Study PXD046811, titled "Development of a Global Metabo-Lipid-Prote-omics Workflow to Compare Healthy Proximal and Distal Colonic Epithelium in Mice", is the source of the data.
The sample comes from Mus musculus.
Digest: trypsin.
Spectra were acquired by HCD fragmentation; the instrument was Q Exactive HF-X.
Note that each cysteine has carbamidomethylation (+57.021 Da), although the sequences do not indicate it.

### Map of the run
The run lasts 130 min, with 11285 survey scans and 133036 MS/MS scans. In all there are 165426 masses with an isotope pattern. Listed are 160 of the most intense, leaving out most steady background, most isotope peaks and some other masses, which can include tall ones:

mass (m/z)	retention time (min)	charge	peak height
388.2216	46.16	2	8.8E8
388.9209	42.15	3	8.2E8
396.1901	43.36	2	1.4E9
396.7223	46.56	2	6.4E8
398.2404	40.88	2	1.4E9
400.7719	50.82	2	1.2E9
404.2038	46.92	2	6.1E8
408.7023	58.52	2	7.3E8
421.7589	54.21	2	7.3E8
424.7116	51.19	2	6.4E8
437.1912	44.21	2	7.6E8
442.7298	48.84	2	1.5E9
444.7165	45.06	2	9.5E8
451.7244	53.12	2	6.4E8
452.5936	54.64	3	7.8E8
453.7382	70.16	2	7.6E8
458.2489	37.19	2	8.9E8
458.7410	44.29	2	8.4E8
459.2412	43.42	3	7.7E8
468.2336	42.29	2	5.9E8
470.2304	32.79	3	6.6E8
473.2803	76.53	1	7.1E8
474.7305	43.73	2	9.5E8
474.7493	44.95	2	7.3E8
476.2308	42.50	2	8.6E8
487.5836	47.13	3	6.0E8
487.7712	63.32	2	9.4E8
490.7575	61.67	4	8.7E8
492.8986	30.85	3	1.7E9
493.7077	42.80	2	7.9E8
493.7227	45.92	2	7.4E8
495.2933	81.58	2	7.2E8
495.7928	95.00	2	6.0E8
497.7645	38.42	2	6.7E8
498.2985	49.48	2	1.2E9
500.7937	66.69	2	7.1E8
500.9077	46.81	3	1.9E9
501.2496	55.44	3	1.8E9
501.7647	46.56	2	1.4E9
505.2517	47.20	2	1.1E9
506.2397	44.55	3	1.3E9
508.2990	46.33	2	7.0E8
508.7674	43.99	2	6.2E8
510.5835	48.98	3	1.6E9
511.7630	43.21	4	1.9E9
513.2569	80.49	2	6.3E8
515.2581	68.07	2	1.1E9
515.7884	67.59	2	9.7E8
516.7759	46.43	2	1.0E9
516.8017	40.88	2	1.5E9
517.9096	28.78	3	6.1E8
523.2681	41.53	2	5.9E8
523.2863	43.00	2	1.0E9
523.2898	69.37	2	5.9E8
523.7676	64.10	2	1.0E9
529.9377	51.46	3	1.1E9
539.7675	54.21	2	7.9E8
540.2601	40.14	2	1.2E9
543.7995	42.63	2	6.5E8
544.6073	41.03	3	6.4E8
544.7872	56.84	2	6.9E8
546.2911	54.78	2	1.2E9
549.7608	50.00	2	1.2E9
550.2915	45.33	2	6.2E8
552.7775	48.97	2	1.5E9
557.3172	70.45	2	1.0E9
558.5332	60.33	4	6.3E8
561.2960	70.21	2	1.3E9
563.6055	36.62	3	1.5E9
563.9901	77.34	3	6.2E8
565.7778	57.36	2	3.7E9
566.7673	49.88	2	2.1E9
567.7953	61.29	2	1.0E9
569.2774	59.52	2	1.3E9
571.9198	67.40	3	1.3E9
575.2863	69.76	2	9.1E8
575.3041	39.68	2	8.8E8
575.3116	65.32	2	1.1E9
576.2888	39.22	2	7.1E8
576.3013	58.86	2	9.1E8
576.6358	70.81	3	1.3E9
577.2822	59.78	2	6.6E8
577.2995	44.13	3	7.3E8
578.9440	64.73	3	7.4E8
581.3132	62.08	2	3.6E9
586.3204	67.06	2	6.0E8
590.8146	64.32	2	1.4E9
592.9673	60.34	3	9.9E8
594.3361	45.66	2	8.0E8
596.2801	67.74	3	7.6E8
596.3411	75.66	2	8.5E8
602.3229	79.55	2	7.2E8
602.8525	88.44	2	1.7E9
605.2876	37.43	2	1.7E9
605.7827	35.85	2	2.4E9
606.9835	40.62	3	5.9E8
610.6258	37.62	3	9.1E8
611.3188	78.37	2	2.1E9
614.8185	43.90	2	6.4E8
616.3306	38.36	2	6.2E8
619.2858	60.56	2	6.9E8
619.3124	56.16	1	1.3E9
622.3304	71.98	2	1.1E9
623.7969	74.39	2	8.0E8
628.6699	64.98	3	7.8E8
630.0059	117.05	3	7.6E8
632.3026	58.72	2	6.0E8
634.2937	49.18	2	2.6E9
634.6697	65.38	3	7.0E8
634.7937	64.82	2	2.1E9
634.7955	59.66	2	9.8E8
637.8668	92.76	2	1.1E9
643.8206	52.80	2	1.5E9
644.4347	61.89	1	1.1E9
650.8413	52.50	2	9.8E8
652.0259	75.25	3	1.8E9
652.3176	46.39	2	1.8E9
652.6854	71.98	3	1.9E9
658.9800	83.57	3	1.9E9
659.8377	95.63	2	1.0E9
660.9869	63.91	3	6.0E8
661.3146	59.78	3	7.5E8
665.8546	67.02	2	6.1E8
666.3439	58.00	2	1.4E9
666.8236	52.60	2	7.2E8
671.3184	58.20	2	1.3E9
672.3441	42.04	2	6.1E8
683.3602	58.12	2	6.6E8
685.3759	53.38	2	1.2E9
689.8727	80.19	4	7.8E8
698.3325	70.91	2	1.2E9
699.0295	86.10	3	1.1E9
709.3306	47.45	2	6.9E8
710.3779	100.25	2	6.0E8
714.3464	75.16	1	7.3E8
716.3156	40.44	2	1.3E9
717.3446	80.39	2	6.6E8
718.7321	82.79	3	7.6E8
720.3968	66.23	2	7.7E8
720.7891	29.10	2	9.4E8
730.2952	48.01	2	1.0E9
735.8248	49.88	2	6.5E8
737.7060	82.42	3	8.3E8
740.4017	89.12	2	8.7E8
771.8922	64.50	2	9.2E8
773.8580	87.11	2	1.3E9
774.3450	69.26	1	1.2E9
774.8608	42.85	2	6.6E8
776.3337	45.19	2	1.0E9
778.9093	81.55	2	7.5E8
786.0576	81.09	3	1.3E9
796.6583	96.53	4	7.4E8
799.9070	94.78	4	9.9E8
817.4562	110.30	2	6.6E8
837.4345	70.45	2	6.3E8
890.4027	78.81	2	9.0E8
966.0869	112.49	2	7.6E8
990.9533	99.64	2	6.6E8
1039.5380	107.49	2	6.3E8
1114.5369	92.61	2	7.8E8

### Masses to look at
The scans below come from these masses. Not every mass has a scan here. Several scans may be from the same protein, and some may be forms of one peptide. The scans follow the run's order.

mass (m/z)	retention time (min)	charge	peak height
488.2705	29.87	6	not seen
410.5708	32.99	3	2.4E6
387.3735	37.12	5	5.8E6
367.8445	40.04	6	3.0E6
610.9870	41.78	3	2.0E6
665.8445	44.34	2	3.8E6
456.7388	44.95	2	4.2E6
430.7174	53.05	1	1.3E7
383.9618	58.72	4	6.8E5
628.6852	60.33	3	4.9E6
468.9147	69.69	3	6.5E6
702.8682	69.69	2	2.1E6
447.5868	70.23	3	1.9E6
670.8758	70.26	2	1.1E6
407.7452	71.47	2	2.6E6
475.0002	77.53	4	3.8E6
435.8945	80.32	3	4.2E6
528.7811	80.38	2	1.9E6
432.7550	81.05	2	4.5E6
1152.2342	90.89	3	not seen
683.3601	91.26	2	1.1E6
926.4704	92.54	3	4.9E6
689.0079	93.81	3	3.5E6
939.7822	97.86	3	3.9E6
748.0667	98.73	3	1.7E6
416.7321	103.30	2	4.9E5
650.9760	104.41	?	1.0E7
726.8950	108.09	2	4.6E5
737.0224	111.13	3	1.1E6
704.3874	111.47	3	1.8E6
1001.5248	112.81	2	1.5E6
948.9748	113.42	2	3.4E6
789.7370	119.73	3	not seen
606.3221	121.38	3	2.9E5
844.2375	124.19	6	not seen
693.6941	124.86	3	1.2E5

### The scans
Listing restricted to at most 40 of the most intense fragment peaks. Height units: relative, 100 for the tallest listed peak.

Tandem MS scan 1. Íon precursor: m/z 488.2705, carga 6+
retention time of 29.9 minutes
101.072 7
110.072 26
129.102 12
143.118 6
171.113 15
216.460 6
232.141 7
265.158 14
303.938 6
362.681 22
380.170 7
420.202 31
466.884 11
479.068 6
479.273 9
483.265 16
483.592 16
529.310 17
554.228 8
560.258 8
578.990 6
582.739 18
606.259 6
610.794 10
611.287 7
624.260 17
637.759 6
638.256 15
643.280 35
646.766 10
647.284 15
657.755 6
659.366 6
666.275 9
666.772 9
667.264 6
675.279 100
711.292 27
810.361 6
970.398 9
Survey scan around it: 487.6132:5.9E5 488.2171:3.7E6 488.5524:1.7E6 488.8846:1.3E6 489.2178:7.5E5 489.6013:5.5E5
Proposed peptide: RGHSAQIAKPIRPGQHPAASPTHPGTVR (60%)
Ion assignments:
m/z 529.310: y5
m/z 265.158: y5(2+)
m/z 659.366: y19(3+)
m/z 578.990: b16(3+)
m/z 420.202: b4-H2O
m/z 101.072: imm Q
m/z 110.072: imm H

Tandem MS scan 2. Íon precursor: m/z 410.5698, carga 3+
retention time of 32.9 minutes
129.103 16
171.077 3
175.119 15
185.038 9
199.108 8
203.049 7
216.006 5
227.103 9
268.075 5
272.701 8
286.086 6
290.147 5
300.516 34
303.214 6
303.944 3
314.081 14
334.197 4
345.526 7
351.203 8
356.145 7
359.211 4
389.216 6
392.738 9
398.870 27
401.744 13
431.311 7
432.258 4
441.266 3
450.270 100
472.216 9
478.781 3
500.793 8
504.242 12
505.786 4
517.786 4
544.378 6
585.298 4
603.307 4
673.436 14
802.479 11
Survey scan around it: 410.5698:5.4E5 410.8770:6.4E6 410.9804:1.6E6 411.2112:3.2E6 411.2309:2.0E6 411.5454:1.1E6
Proposed peptide: AREDITQLRK (90%)
Ion assignments:
m/z 303.214: y2
m/z 472.216: b4
m/z 585.298: b5
m/z 129.103: y1-H2O

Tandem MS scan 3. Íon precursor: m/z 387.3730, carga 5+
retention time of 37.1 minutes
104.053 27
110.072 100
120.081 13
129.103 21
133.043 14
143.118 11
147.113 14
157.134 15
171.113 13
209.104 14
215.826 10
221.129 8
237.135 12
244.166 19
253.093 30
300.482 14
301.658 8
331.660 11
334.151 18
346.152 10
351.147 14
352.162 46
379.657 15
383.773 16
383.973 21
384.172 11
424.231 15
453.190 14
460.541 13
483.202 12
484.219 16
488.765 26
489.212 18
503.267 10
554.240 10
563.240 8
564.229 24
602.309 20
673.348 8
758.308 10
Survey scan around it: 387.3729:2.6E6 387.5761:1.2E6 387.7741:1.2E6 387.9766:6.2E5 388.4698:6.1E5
Proposed peptide: HDVMAHVHTFGHCCPK (99%)
Ion assignments:
m/z 147.113: y1
m/z 244.166: y2
m/z 564.229: y4
m/z 351.147: y5(2+)
m/z 758.308: y6
m/z 379.657: y6(2+)
m/z 453.190: y7(2+)
m/z 460.541: y11(3+)
m/z 484.219: y12(3+)
m/z 253.093: b2
m/z 352.162: b3
m/z 483.202: b4
m/z 554.240: b5
m/z 346.152: b6(2+)
m/z 129.103: y1-H2O
m/z 563.240: y9-H2O(2+)
m/z 334.151: b3-H2O
m/z 383.773: p-H2O(5+)
m/z 383.973: p-NH3(5+)
m/z 209.104: internal AH
m/z 237.135: internal HV
m/z 104.053: imm M
m/z 110.072: imm H
m/z 120.081: imm F
m/z 133.043: imm C(cam)
m/z 384.172: p-NH3(5+)+i

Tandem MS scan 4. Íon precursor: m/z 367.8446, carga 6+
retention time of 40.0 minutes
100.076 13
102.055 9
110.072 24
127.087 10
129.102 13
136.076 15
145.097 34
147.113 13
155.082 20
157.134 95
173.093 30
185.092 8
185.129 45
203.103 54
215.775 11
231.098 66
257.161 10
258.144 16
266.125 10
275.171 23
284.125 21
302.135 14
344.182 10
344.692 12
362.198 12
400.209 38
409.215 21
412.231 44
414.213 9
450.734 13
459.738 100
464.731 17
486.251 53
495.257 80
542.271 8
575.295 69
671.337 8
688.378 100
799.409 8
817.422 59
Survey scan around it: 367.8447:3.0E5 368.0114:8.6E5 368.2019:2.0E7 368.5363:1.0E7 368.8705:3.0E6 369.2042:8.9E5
Proposed peptide: LRHDVMAHVHTFGHCCPK (50%); else FIDTTSKFGHGCFQTAQEK (5%)
The evidence is split between these peptides.
Ion assignments for the first candidate:
m/z 147.113: y1
m/z 129.102: y1-H2O
m/z 127.087: b2-NH3(2+)
m/z 110.072: imm H
Further peaks fit a co-eluting peptide: LATELYHQK, charge 3, m/z 368.20; its peaks: b2 185.129, y2 275.171, y3 412.231, y4 575.295, y5 688.378, y6 817.422

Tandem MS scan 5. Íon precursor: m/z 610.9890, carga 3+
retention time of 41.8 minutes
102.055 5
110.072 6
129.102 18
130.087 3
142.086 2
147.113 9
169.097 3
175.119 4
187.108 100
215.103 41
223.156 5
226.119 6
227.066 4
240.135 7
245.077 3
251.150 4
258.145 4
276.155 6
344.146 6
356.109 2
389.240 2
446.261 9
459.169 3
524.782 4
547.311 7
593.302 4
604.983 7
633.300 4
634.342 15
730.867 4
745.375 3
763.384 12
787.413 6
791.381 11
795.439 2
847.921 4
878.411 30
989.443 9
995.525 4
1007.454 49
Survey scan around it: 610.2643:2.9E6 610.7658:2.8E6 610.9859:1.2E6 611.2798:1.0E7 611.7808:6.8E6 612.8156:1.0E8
Proposed peptide: EKIDSEKLQNEQLEK (90%)
Ion assignments:
m/z 147.113: y1
m/z 276.155: y2
m/z 389.240: y3
m/z 730.867: y12(2+)
m/z 787.413: y13(2+)
m/z 258.145: b2
m/z 593.302: b10(2+)
m/z 129.102: y1-H2O
m/z 130.087: y1-NH3
m/z 240.135: b2-H2O
m/z 102.055: a1
m/z 604.983: p-H2O(3+)

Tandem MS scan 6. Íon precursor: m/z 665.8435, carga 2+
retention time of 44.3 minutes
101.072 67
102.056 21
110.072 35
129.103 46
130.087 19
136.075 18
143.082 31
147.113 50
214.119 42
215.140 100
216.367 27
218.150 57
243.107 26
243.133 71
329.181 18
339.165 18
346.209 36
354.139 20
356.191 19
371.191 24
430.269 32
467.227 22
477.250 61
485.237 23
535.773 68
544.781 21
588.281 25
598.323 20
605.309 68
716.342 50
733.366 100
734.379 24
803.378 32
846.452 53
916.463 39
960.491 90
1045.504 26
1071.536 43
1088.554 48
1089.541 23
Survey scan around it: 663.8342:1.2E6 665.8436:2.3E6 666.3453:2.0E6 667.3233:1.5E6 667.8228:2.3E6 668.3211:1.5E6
Proposed peptide: LEQNLQQMQAK (99%)
Ion assignments:
m/z 147.113: y1
m/z 218.150: y2
m/z 346.209: y3
m/z 477.250: y4
m/z 605.309: y5
m/z 733.366: y6
m/z 846.452: y7
m/z 960.491: y8
m/z 1088.554: y9
m/z 544.781: y9(2+)
m/z 243.133: b2
m/z 371.191: b3
m/z 485.237: b4
m/z 598.323: b5
m/z 129.103: y1-H2O
m/z 130.087: y1-NH3
m/z 329.181: y3-NH3
m/z 588.281: y5-NH3
m/z 716.342: y6-NH3
m/z 1071.536: y9-NH3
m/z 467.227: b4-H2O
m/z 215.140: a2
m/z 243.107: internal QN
m/z 356.191: internal QNL
m/z 101.072: imm Q
m/z 102.056: imm E

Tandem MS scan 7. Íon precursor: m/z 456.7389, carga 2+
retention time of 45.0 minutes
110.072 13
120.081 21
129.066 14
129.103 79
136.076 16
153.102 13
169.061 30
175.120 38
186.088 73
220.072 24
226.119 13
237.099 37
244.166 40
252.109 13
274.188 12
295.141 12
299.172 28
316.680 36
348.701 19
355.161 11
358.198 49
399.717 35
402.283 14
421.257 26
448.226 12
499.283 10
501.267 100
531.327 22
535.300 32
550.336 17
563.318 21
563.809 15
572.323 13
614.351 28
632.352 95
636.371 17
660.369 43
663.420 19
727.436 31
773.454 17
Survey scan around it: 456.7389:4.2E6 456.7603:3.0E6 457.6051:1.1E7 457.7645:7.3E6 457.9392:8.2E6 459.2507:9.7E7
Proposed peptide: NNLMAPPR (50%); else NHEDKIR at M+1 (10%)
The evidence is split between these peptides.
Ion assignments for the first candidate:
m/z 175.120: y1
m/z 399.717: y7(2+)
m/z 448.226: p-NH3(2+)
Further peaks fit a co-eluting peptide: GQLLPQEK, charge 2, m/z 456.76; its peaks: b2 186.088, b3 299.172, y4 501.267, y5 614.351, y6 727.436

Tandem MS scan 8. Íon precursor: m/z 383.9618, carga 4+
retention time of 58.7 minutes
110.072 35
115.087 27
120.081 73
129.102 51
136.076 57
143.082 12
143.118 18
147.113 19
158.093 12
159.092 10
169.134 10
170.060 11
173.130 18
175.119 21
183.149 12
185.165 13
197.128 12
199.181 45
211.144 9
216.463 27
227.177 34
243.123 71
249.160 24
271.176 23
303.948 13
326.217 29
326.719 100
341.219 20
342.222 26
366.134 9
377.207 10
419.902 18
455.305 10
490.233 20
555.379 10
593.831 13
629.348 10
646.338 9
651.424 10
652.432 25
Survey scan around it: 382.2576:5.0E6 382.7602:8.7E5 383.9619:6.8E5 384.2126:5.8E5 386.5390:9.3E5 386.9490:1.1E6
Proposed peptide: AAVFNHFISDGVKK (60%)
Ion assignments:
m/z 147.113: y1
m/z 646.338: y11(2+)
m/z 143.082: b2
m/z 129.102: y1-H2O
m/z 115.087: a2
m/z 110.072: imm H
m/z 120.081: imm F

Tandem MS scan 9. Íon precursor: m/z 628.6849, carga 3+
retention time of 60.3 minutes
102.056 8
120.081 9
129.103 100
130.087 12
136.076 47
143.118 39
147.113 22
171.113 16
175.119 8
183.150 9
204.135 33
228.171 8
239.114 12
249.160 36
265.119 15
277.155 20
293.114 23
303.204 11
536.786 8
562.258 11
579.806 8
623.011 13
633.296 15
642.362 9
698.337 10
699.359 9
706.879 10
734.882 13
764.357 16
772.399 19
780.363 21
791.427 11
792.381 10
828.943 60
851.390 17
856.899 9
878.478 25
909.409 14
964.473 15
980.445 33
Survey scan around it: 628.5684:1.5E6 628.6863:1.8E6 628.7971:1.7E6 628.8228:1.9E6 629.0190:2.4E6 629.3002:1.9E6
Proposed peptide: KVLMEGVRPSNADALVGK (99%)
Ion assignments:
m/z 147.113: y1
m/z 204.135: y2
m/z 303.204: y3
m/z 642.362: y13(2+)
m/z 706.879: y14(2+)
m/z 772.399: y15(2+)
m/z 828.943: y16(2+)
m/z 878.478: y17(2+)
m/z 228.171: b2
m/z 699.359: b13(2+)
m/z 734.882: b14(2+)
m/z 791.427: b15(2+)
m/z 129.103: y1-H2O
m/z 130.087: y1-NH3
m/z 623.011: p-NH3(3+)
m/z 102.056: imm E

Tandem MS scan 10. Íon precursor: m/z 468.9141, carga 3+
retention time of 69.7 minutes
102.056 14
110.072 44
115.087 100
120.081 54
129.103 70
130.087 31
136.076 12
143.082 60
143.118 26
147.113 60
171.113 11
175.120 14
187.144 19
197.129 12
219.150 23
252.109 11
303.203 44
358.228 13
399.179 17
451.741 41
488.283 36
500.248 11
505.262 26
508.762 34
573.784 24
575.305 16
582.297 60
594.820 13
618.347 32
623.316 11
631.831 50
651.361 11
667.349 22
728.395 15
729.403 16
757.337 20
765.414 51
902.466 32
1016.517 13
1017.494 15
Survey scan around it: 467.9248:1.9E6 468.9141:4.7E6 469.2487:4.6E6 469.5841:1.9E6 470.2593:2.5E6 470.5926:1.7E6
Proposed peptide: AAVFNHFISDGVK (99%)
Ion assignments:
m/z 147.113: y1
m/z 303.203: y3
m/z 505.262: y5
m/z 618.347: y6
m/z 765.414: y7
m/z 902.466: y8
m/z 451.741: y8(2+)
m/z 1016.517: y9
m/z 508.762: y9(2+)
m/z 582.297: y10(2+)
m/z 631.831: y11(2+)
m/z 667.349: y12(2+)
m/z 143.082: b2
m/z 129.103: y1-H2O
m/z 130.087: y1-NH3
m/z 500.248: y9-NH3(2+)
m/z 573.784: y10-NH3(2+)
m/z 623.316: y11-NH3(2+)
m/z 115.087: a2
m/z 143.118: internal AV-CO
m/z 171.113: internal AV
m/z 252.109: internal NH
m/z 399.179: internal FNH
m/z 110.072: imm H
m/z 120.081: imm F

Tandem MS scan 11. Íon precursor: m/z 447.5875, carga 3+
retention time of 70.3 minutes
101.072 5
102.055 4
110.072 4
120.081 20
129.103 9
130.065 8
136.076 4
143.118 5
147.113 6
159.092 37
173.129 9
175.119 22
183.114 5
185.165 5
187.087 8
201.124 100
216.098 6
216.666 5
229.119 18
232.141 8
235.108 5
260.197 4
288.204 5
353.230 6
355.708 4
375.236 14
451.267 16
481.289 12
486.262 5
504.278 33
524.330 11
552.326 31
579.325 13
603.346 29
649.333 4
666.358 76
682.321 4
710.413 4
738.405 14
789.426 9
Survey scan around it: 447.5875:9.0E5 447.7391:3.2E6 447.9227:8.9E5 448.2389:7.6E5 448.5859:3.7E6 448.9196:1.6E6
Proposed peptide: RPVQAWVESLR (99%)
Ion assignments:
m/z 175.119: y1
m/z 288.204: y2
m/z 375.236: y3
m/z 504.278: y4
m/z 603.346: y5
m/z 789.426: y6
m/z 353.230: b3
m/z 481.289: b4
m/z 552.326: b5
m/z 738.405: b6
m/z 232.141: b4-H2O(2+)
m/z 524.330: a5
m/z 710.413: a6
m/z 101.072: imm Q
m/z 102.055: imm E
m/z 159.092: imm W

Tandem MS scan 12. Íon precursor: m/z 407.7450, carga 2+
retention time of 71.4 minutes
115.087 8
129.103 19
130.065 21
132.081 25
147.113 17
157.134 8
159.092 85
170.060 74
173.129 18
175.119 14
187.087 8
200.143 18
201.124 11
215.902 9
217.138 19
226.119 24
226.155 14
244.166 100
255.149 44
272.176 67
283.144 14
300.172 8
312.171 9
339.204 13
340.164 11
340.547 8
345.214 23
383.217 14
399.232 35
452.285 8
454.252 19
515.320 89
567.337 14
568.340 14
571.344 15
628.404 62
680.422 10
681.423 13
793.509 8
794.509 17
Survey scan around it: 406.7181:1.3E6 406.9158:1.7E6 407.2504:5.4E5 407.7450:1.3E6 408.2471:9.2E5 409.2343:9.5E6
Proposed peptide: WLGITPK (99%)
Ion assignments:
m/z 147.113: y1
m/z 244.166: y2
m/z 345.214: y3
m/z 515.320: y5
m/z 628.404: y6
m/z 300.172: b2
m/z 129.103: y1-H2O
m/z 226.155: y2-H2O
m/z 272.176: a2
m/z 399.232: p-NH3(2+)
m/z 159.092: imm W
Further peaks fit a co-eluting peptide: ISPQLLLAAHR, charge 3, m/z 406.92; its peaks: y1 175.119, b2 201.124, y3 383.217, y4 454.252, y5 567.337, y6 680.422, y7 793.509

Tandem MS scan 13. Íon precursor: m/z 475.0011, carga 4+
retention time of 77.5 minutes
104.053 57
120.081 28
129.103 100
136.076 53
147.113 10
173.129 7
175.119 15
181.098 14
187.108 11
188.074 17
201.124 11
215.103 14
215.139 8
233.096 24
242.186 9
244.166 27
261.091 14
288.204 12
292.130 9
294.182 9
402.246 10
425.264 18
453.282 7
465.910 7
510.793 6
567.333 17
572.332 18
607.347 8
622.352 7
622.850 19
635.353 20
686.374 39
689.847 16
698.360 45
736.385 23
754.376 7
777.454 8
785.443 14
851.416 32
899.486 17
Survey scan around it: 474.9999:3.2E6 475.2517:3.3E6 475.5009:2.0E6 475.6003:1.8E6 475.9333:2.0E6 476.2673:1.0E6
Proposed peptide: MELKPGDNLNVNFHLR (99%)
Ion assignments:
m/z 175.119: y1
m/z 288.204: y2
m/z 425.264: y3
m/z 572.332: y4
m/z 686.374: y5
m/z 785.443: y6
m/z 899.486: y7
m/z 698.360: y12(2+)
m/z 465.910: y12(3+)
m/z 261.091: b2
m/z 689.847: y12-NH3(2+)
m/z 233.096: a2
m/z 242.186: internal LK
m/z 104.053: imm M
m/z 120.081: imm F

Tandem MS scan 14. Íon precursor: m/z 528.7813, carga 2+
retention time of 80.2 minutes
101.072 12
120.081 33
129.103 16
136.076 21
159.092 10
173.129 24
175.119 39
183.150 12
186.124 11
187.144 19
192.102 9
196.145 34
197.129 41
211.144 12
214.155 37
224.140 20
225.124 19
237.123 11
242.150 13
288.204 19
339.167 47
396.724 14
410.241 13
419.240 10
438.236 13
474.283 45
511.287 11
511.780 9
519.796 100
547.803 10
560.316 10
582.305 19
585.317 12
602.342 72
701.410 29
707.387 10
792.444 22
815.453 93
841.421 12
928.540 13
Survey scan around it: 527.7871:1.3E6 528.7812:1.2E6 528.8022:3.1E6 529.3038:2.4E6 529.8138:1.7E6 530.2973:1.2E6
Proposed peptide: YTPLYPFR (75%)
Ion assignments:
m/z 175.119: y1
m/z 419.240: y3
m/z 582.305: y4
m/z 792.444: y6
m/z 396.724: y6(2+)
m/z 237.123: a2
m/z 120.081: imm F
m/z 136.076: imm Y
Further peaks fit a co-eluting peptide: QLNVQWLR, charge 2, m/z 528.80; its peaks: b2 242.150, y2 288.204, y3 474.283, y4 602.342, y5 701.410, y6 815.453, y7 928.540

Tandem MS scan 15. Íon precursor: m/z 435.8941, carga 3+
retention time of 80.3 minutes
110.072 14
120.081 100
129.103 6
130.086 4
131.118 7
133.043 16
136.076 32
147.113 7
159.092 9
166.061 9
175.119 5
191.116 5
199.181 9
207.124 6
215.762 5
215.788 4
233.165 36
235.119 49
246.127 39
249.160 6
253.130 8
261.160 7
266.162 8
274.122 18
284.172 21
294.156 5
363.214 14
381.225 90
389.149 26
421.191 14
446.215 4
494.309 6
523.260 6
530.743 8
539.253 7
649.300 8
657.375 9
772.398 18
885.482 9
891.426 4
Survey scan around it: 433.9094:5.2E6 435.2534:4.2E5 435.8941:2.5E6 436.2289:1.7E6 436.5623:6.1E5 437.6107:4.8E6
Proposed peptide: FLCLDYIPHK (99%)
Ion assignments:
m/z 147.113: y1
m/z 284.172: y2
m/z 381.225: y3
m/z 191.116: y3(2+)
m/z 494.309: y4
m/z 657.375: y5
m/z 772.398: y6
m/z 885.482: y7
m/z 523.260: y8(2+)
m/z 261.160: b2
m/z 421.191: b3
m/z 649.300: b5
m/z 129.103: y1-H2O
m/z 130.086: y1-NH3
m/z 266.162: y2-H2O
m/z 363.214: y3-H2O
m/z 233.165: a2
m/z 207.124: internal PH-CO
m/z 235.119: internal PH
m/z 246.127: internal LC-CO
m/z 274.122: internal LC
m/z 389.149: internal CLD
m/z 110.072: imm H
m/z 120.081: imm F
m/z 133.043: imm C(cam)
m/z 136.076: imm Y

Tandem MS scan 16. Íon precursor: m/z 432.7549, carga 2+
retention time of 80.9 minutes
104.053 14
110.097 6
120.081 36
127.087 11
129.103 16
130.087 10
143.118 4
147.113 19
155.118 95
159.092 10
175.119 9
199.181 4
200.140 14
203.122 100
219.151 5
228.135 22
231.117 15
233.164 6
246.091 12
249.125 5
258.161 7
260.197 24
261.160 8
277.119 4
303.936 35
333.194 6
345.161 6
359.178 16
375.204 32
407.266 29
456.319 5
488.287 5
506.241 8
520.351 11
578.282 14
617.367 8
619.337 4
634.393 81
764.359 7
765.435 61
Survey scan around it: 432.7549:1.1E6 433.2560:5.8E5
Proposed peptide: VMNIFLK (99%)
Ion assignments:
m/z 147.113: y1
m/z 260.197: y2
m/z 407.266: y3
m/z 520.351: y4
m/z 634.393: y5
m/z 765.435: y6
m/z 231.117: b2
m/z 345.161: b3
m/z 129.103: y1-H2O
m/z 130.087: y1-NH3
m/z 617.367: y5-NH3
m/z 203.122: a2
m/z 200.140: internal NI-CO
m/z 228.135: internal NI
m/z 233.164: internal IF-CO
m/z 246.091: internal MN
m/z 261.160: internal IF
m/z 359.178: internal MNI
m/z 375.204: internal NIF
m/z 488.287: internal NIFL
m/z 506.241: internal MNIF
m/z 104.053: imm M
m/z 120.081: imm F

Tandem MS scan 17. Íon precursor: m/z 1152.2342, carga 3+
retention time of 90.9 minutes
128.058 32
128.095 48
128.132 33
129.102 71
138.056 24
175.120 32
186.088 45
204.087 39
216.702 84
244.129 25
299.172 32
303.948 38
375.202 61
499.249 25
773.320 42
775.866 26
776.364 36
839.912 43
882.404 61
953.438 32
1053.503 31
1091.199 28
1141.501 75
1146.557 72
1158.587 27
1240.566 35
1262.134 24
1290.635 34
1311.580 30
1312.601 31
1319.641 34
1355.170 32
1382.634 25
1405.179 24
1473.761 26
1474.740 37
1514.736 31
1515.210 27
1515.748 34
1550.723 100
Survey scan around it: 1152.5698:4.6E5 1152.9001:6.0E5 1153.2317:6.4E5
Proposed peptide: ANLEAFTADKDIAITSDKPAAAVGMAGSFTDAER (90%)
Ion assignments:
m/z 175.120: y1
m/z 375.202: y3
m/z 882.404: y8
m/z 953.438: y9
m/z 1141.501: y11
m/z 1240.566: y12
m/z 1311.580: y13
m/z 1382.634: y14
m/z 1550.723: y16
m/z 775.866: y16(2+)
m/z 839.912: y17(2+)
m/z 1405.179: y28(2+)
m/z 186.088: b2
m/z 299.172: b3
m/z 499.249: b5
m/z 1473.761: b14
m/z 1474.740: b30-NH3(2+)
m/z 1146.557: p-NH3(3+)
m/z 244.129: internal DK
m/z 776.364: y16(2+)+i

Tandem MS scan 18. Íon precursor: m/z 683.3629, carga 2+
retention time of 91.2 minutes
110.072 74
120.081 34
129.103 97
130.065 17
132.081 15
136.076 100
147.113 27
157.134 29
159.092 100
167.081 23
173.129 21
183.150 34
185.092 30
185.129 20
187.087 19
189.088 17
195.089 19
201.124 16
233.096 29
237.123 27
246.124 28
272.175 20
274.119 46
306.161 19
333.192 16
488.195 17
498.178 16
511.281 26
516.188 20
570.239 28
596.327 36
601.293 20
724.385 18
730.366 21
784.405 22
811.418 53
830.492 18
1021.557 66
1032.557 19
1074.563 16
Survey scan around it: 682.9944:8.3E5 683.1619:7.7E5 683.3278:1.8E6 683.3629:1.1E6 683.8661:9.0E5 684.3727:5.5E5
Proposed peptide: KYEELLWAWK (90%)
Ion assignments:
m/z 147.113: y1
m/z 333.192: y2
m/z 1074.563: y8
m/z 129.103: y1-H2O
m/z 136.076: imm Y
m/z 159.092: imm W

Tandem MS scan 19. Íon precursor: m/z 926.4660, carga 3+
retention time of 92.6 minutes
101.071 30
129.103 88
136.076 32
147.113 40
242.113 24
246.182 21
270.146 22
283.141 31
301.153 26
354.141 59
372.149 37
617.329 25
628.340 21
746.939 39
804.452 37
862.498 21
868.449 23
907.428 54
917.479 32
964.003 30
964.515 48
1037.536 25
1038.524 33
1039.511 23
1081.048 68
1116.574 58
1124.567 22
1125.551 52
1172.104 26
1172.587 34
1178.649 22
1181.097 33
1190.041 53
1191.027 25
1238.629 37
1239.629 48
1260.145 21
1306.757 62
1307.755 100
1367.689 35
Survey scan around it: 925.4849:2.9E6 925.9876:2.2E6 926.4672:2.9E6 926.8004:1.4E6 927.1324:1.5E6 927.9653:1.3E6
Proposed peptide: GTTGTQASFLQLFEGDHQKVEQLDK (90%)
Ion assignments:
m/z 147.113: y1
m/z 1239.629: y10
m/z 964.003: y16(2+)
m/z 1037.536: y17(2+)
m/z 1081.048: y18(2+)
m/z 1116.574: y19(2+)
m/z 129.103: y1-H2O
m/z 242.113: b3-H2O
m/z 283.141: internal TQA-H2O
m/z 301.153: internal TQA
m/z 101.071: imm Q

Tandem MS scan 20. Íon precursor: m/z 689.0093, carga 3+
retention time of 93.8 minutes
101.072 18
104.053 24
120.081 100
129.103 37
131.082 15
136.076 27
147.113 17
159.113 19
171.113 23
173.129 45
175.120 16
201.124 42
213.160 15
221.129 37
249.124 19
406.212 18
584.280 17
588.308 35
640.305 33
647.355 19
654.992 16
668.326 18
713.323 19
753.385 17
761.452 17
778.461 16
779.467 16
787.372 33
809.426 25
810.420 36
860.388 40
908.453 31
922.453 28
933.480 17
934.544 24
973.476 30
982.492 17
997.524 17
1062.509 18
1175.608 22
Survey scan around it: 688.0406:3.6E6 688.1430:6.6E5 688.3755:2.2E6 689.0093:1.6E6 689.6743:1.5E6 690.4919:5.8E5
Proposed peptide: GTTGTQASFLQLFEGDHQK (90%)
Ion assignments:
m/z 147.113: y1
m/z 584.280: y5
m/z 713.323: y6
m/z 860.388: y7
m/z 973.476: y8
m/z 129.103: y1-H2O
m/z 131.082: a2
m/z 101.072: imm Q
m/z 120.081: imm F
Further peaks fit a co-eluting peptide: RPIPGGLSVGMSVYIQGMAK, charge 3, m/z 687.71; its peaks: y4 406.212, y6 647.355, b8 778.461, y7 810.420, b10 934.544

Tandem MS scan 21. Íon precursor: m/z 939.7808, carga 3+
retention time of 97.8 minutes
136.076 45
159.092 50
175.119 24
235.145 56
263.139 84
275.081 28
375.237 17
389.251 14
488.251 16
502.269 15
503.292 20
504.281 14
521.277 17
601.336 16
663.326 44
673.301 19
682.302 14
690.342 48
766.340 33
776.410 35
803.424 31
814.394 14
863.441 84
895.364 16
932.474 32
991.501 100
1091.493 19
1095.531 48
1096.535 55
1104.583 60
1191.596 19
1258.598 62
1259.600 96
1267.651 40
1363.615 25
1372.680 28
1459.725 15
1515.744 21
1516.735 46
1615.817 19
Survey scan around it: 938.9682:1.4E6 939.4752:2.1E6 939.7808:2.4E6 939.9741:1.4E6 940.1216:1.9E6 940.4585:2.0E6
Proposed peptide: NCVSYRDPVNGTWYIQSLCQSLR at M+1 (98%)
Ion assignments:
m/z 175.119: y1
m/z 375.237: y3
m/z 503.292: y4
m/z 663.326: y5
m/z 776.410: y6
m/z 863.441: y7
m/z 991.501: y8
m/z 1104.583: y9
m/z 1267.651: y10
m/z 275.081: b2
m/z 1091.493: b9
m/z 1363.615: b12
m/z 682.302: b12(2+)
m/z 673.301: b12-H2O(2+)
m/z 766.340: b13-H2O(2+)
m/z 136.076: imm Y
m/z 159.092: imm W

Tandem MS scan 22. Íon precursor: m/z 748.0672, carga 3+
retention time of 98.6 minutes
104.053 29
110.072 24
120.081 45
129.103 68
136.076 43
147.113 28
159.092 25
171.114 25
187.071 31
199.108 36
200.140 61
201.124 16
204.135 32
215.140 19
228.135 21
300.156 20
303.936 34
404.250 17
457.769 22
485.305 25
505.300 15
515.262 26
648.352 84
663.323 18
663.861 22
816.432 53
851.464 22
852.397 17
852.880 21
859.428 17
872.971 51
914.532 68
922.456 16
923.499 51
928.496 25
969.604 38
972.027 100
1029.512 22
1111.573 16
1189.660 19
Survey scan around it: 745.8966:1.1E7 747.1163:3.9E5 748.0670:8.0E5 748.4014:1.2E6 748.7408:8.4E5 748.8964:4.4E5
Proposed peptide: ADLPTLGFTHFQPAQLTTVGK (99%)
Ion assignments:
m/z 147.113: y1
m/z 204.135: y2
m/z 404.250: y4
m/z 505.300: y5
m/z 914.532: y9
m/z 457.769: y9(2+)
m/z 1189.660: y11
m/z 663.861: y12(2+)
m/z 816.432: y15(2+)
m/z 872.971: y16(2+)
m/z 923.499: y17(2+)
m/z 972.027: y18(2+)
m/z 648.352: y18(3+)
m/z 187.071: b2
m/z 300.156: b3
m/z 129.103: y1-H2O
m/z 171.114: internal LG
m/z 199.108: internal PT
m/z 201.124: internal TV
m/z 215.140: internal TL
m/z 110.072: imm H
m/z 120.081: imm F

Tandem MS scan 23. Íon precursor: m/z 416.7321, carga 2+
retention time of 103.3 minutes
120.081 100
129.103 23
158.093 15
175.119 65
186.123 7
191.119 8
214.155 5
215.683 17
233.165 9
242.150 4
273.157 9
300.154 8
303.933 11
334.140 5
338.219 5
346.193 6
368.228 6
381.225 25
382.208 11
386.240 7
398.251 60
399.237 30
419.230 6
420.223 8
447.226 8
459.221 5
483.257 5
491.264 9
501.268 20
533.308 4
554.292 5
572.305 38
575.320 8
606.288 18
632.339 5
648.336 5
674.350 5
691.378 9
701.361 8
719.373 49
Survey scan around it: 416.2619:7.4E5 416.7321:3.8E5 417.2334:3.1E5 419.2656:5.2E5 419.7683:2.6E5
Proposed peptide: LDKGSAGGK (98%)
Ion assignments:
m/z 419.230: y5
m/z 719.373: y8
m/z 501.268: b5
m/z 572.305: b6
m/z 129.103: y1-H2O
m/z 186.123: y2-H2O
m/z 459.221: y6-NH3
m/z 701.361: y8-H2O
m/z 483.257: b5-H2O
m/z 554.292: b6-H2O
m/z 273.157: internal KGS

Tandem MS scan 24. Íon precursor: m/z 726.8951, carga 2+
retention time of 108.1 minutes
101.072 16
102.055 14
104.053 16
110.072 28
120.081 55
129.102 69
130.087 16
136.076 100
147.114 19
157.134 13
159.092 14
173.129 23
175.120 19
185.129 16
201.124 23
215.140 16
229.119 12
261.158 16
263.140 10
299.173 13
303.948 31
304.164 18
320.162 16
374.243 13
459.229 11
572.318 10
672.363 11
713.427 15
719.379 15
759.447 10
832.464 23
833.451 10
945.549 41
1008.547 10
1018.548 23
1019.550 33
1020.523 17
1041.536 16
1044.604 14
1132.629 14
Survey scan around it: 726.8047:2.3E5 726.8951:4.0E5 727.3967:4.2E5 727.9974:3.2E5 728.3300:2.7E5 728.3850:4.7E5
Proposed peptide: SGTYVLIDMVLNK (99%)
Ion assignments:
m/z 147.114: y1
m/z 261.158: y2
m/z 374.243: y3
m/z 719.379: y6
m/z 832.464: y7
m/z 945.549: y8
m/z 129.102: y1-H2O
m/z 130.087: y1-NH3
m/z 459.229: internal IDMV
m/z 104.053: imm M
m/z 136.076: imm Y

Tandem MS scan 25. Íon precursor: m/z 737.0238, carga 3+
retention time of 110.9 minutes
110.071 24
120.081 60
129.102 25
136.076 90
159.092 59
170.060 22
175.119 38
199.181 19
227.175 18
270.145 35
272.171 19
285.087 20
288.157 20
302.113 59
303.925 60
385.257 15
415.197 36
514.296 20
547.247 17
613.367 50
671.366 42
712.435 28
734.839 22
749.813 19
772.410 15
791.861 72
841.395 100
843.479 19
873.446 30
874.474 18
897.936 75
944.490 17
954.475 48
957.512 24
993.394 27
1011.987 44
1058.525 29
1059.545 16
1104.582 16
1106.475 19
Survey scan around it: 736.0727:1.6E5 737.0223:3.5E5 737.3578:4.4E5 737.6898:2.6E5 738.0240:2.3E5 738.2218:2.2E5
Proposed peptide: WDLLVNFLDCNREEMVR (99%)
Ion assignments:
m/z 175.119: y1
m/z 547.247: y8(2+)
m/z 734.839: y11(2+)
m/z 791.861: y12(2+)
m/z 841.395: y13(2+)
m/z 897.936: y14(2+)
m/z 954.475: y15(2+)
m/z 1011.987: y16(2+)
m/z 302.113: b2
m/z 415.197: b3
m/z 199.181: internal LL-CO
m/z 227.175: internal LL
m/z 120.081: imm F
m/z 159.092: imm W

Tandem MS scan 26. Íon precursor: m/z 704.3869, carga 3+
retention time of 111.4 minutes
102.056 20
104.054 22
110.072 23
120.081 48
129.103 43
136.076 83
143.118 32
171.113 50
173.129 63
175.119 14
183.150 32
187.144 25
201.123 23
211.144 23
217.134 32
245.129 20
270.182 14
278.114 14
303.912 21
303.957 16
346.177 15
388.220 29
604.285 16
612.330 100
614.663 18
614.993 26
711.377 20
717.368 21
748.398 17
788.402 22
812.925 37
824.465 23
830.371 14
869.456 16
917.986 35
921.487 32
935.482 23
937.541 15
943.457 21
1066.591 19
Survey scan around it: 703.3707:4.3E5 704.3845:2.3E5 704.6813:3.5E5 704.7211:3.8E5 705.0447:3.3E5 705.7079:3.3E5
Proposed peptide: GLVPFTTESLELIENHIAK (90%)
Ion assignments:
m/z 711.377: y6
m/z 824.465: y7
m/z 937.541: y8
m/z 1066.591: y9
m/z 921.487: y16(2+)
m/z 614.663: y16(3+)
m/z 171.113: b2
m/z 270.182: b3
m/z 129.103: y1-H2O
m/z 201.123: y2-NH3
m/z 143.118: a2
m/z 346.177: internal PFT
m/z 102.056: imm E
m/z 110.072: imm H
m/z 120.081: imm F
m/z 614.993: y16(3+)+i
Further peaks fit a co-eluting peptide: MIHGYPMIYAFALNWER, charge 3, m/z 704.68; its peaks: y1 175.119, y4 604.285, y5 717.368, y6 788.402, b7 830.371, y7 935.482, b8 943.457

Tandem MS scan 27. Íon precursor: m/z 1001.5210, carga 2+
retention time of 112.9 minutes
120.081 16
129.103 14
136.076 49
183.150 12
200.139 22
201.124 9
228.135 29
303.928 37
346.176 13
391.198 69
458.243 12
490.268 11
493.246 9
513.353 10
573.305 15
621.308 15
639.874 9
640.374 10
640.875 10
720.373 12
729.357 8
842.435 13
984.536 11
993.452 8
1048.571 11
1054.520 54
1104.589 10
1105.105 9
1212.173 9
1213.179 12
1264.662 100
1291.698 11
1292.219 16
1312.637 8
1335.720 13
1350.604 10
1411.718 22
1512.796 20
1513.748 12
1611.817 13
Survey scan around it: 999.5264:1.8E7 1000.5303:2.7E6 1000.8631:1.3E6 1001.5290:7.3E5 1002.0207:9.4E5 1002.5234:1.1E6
Proposed peptide: NLYVTFPIPDLQQYYK (99%)
Ion assignments:
m/z 729.357: y5
m/z 842.435: y6
m/z 1054.520: y8
m/z 1264.662: y10
m/z 1411.718: y11
m/z 1512.796: y12
m/z 1611.817: y13
m/z 228.135: b2
m/z 391.198: b3
m/z 490.268: b4
m/z 129.103: y1-H2O
m/z 573.305: b5-H2O
m/z 720.373: b6-H2O
m/z 200.139: a2
m/z 201.124: internal VT
m/z 346.176: internal TFP
m/z 120.081: imm F
m/z 136.076: imm Y

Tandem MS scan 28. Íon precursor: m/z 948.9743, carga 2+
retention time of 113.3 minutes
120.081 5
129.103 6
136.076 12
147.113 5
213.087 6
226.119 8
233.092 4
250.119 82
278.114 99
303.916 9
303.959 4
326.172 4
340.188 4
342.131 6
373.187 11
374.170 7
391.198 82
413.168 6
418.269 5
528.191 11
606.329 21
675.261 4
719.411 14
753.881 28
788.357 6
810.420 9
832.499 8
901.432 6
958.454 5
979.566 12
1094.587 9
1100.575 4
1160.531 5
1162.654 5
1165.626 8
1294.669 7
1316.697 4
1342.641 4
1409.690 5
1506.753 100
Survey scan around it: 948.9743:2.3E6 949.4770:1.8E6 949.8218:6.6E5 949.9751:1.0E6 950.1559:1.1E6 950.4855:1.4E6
Proposed peptide: NYIPDEADFLLGMATVK (99%)
Ion assignments:
m/z 147.113: y1
m/z 418.269: y4
m/z 606.329: y6
m/z 719.411: y7
m/z 832.499: y8
m/z 979.566: y9
m/z 1094.587: y10
m/z 1165.626: y11
m/z 1294.669: y12
m/z 1409.690: y13
m/z 1506.753: y14
m/z 753.881: y14(2+)
m/z 810.420: y15(2+)
m/z 278.114: b2
m/z 391.198: b3
m/z 129.103: y1-H2O
m/z 373.187: b3-H2O
m/z 374.170: b3-NH3
m/z 1160.531: b10-H2O
m/z 250.119: a2
m/z 213.087: internal PD
m/z 326.172: internal IPD
m/z 342.131: internal PDE
m/z 413.168: internal PDEA
m/z 528.191: internal PDEAD
m/z 675.261: internal PDEADF
m/z 120.081: imm F
m/z 136.076: imm Y

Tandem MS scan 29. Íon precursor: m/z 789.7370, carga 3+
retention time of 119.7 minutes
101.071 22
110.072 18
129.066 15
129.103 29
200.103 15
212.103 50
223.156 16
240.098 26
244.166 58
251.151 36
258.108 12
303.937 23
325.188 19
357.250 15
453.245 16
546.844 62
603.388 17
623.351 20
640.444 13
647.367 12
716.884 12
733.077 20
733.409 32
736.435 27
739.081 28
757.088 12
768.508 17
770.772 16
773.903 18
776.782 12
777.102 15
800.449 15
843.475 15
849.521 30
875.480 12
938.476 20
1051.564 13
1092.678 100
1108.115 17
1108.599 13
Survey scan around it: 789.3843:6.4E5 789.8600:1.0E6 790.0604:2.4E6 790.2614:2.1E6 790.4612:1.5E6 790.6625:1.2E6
Proposed peptide: CKLEDDLSLLEIFVEMEKR (60%)
Ion assignments:
m/z 938.476: y7
m/z 1051.564: y8

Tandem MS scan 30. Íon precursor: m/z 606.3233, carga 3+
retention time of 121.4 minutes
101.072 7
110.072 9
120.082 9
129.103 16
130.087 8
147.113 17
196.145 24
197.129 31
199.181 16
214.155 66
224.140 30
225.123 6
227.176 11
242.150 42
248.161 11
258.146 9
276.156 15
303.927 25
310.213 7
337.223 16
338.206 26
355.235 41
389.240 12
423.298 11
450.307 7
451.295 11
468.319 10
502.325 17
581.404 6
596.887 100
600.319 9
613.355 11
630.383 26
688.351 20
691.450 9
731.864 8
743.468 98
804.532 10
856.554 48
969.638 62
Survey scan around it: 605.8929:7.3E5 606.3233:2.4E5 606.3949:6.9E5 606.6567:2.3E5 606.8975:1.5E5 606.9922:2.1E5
Proposed peptide: QLLSPEDFLHLFETK (90%)
Ion assignments:
m/z 147.113: y1
m/z 248.161: y2
m/z 688.351: y11(2+)
m/z 731.864: y12(2+)
m/z 242.150: b2
m/z 355.235: b3
m/z 129.103: y1-H2O
m/z 130.087: y1-NH3
m/z 224.140: b2-H2O
m/z 225.123: b2-NH3
m/z 337.223: b3-H2O
m/z 338.206: b3-NH3
m/z 101.072: a1
m/z 214.155: a2
m/z 600.319: p-H2O(3+)
m/z 110.072: imm H
m/z 120.082: imm F
Further peaks fit a co-eluting peptide: QLLILQLLEK, charge 2, m/z 605.89; its peaks: y2 276.156, y3 389.240, b4 468.319, y4 502.325, b5 581.404, y5 630.383, y6 743.468, y7 856.554, y8 969.638

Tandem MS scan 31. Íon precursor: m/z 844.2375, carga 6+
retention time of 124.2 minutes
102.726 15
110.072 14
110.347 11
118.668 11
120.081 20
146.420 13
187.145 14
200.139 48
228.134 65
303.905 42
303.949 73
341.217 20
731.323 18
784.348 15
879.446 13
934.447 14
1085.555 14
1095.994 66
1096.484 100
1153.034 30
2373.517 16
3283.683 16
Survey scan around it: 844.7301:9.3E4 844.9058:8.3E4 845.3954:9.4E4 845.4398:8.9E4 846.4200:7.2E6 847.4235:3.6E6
Proposed peptide: no reliable match

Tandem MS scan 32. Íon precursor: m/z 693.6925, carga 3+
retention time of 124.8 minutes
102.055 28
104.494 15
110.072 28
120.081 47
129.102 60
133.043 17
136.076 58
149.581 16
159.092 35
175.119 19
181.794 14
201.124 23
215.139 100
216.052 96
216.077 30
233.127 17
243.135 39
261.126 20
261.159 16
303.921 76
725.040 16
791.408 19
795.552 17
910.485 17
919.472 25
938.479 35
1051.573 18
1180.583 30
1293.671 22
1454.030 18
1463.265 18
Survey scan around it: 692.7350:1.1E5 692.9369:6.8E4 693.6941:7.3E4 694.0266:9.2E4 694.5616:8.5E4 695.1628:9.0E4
Proposed peptide: LEDDLSLLEIFVEMEKR (90%)
Ion assignments:
m/z 175.119: y1
m/z 791.408: y6
m/z 938.479: y7
m/z 243.135: b2
m/z 215.139: a2
m/z 102.055: imm E
m/z 120.081: imm F

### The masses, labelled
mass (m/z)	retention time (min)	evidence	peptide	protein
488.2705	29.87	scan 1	RGHSAQIAKPIRPGQHPAASPTHPGTVR (uncertain)	Kif5b, if the peptide is right
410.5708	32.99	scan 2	AREDITQLRK	Casp8
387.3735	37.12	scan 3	HDVMAHVHTFGHCCPK	Adsl
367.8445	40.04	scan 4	LRHDVMAHVHTFGHCCPK (uncertain)	Adsl, if the peptide is right
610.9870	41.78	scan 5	EKIDSEKLQNEQLEK	Tpr
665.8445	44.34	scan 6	LEQNLQQMQAK	Tpr
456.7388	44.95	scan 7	NNLMAPPR (uncertain)	Myg1, if the peptide is right
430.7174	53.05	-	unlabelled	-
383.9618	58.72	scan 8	AAVFNHFISDGVKK (uncertain)	C3, if the peptide is right
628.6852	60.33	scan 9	KVLMEGVRPSNADALVGK	C3
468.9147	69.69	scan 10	AAVFNHFISDGVK	C3
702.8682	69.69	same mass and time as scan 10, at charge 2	AAVFNHFISDGVK	C3
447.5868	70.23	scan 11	RPVQAWVESLR	Mrpl4
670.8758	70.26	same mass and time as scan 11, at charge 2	RPVQAWVESLR	Mrpl4
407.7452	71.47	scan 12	WLGITPK	Fam3d
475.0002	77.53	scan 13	MELKPGDNLNVNFHLR	C3
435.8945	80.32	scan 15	FLCLDYIPHK	Casp8
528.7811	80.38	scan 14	YTPLYPFR (uncertain)	Mrpl4, if the peptide is right
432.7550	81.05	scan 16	VMNIFLK	C3
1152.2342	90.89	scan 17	ANLEAFTADKDIAITSDKPAAAVGMAGSFTDAER	Kif5b
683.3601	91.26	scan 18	KYEELLWAWK	Ace
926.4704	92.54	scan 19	GTTGTQASFLQLFEGDHQKVEQLDK	Adsl
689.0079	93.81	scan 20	GTTGTQASFLQLFEGDHQK	Adsl
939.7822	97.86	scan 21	NCVSYRDPVNGTWYIQSLCQSLR at M+1	Casp8
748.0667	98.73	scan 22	ADLPTLGFTHFQPAQLTTVGK	Adsl
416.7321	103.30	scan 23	LDKGSAGGK	Tcof1
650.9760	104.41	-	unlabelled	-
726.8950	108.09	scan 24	SGTYVLIDMVLNK	Ptprn2
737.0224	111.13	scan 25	WDLLVNFLDCNREEMVR	Casp8
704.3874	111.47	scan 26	GLVPFTTESLELIENHIAK	Scn7a
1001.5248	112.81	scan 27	NLYVTFPIPDLQQYYK	Ide
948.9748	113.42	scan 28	NYIPDEADFLLGMATVK	Casp8
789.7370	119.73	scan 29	CKLEDDLSLLEIFVEMEKR (uncertain)	Casp8, if the peptide is right
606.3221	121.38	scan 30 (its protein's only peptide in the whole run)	QLLSPEDFLHLFETK	Gtpbp10 (rests on one peptide)
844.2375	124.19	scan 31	unlabelled	-
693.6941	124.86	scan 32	LEDDLSLLEIFVEMEKR	Casp8

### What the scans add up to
- Scans 2, 15, 21, 25, 28 and 32: 6 peptides of Caspase-8 (Casp8, O89110). These scans cover residues 24-33, 72-88, 133-149, 249-258 and 393-432 of its 480 residues. Scan 29 may belong here too.
- Scans 3, 19, 20 and 22: 4 peptides of Adenylosuccinate lyase (Adsl, P54822). These scans cover residues 86-101, 150-170 and 200-224 of its 484 residues. Scan 4 may belong here too.
- Scans 5 and 6: 2 peptides of Nucleoprotein TPR (Tpr, F6ZDS4). These scans cover residues 759-773 and 1360-1370 of its 2431 residues.
- Scans 9, 10, 13 and 16: 4 peptides of Complement C3 (C3, P01027). These scans cover residues 306-323, 463-478, 790-796 and 914-926 of its 1663 residues. Scan 8 may belong here too.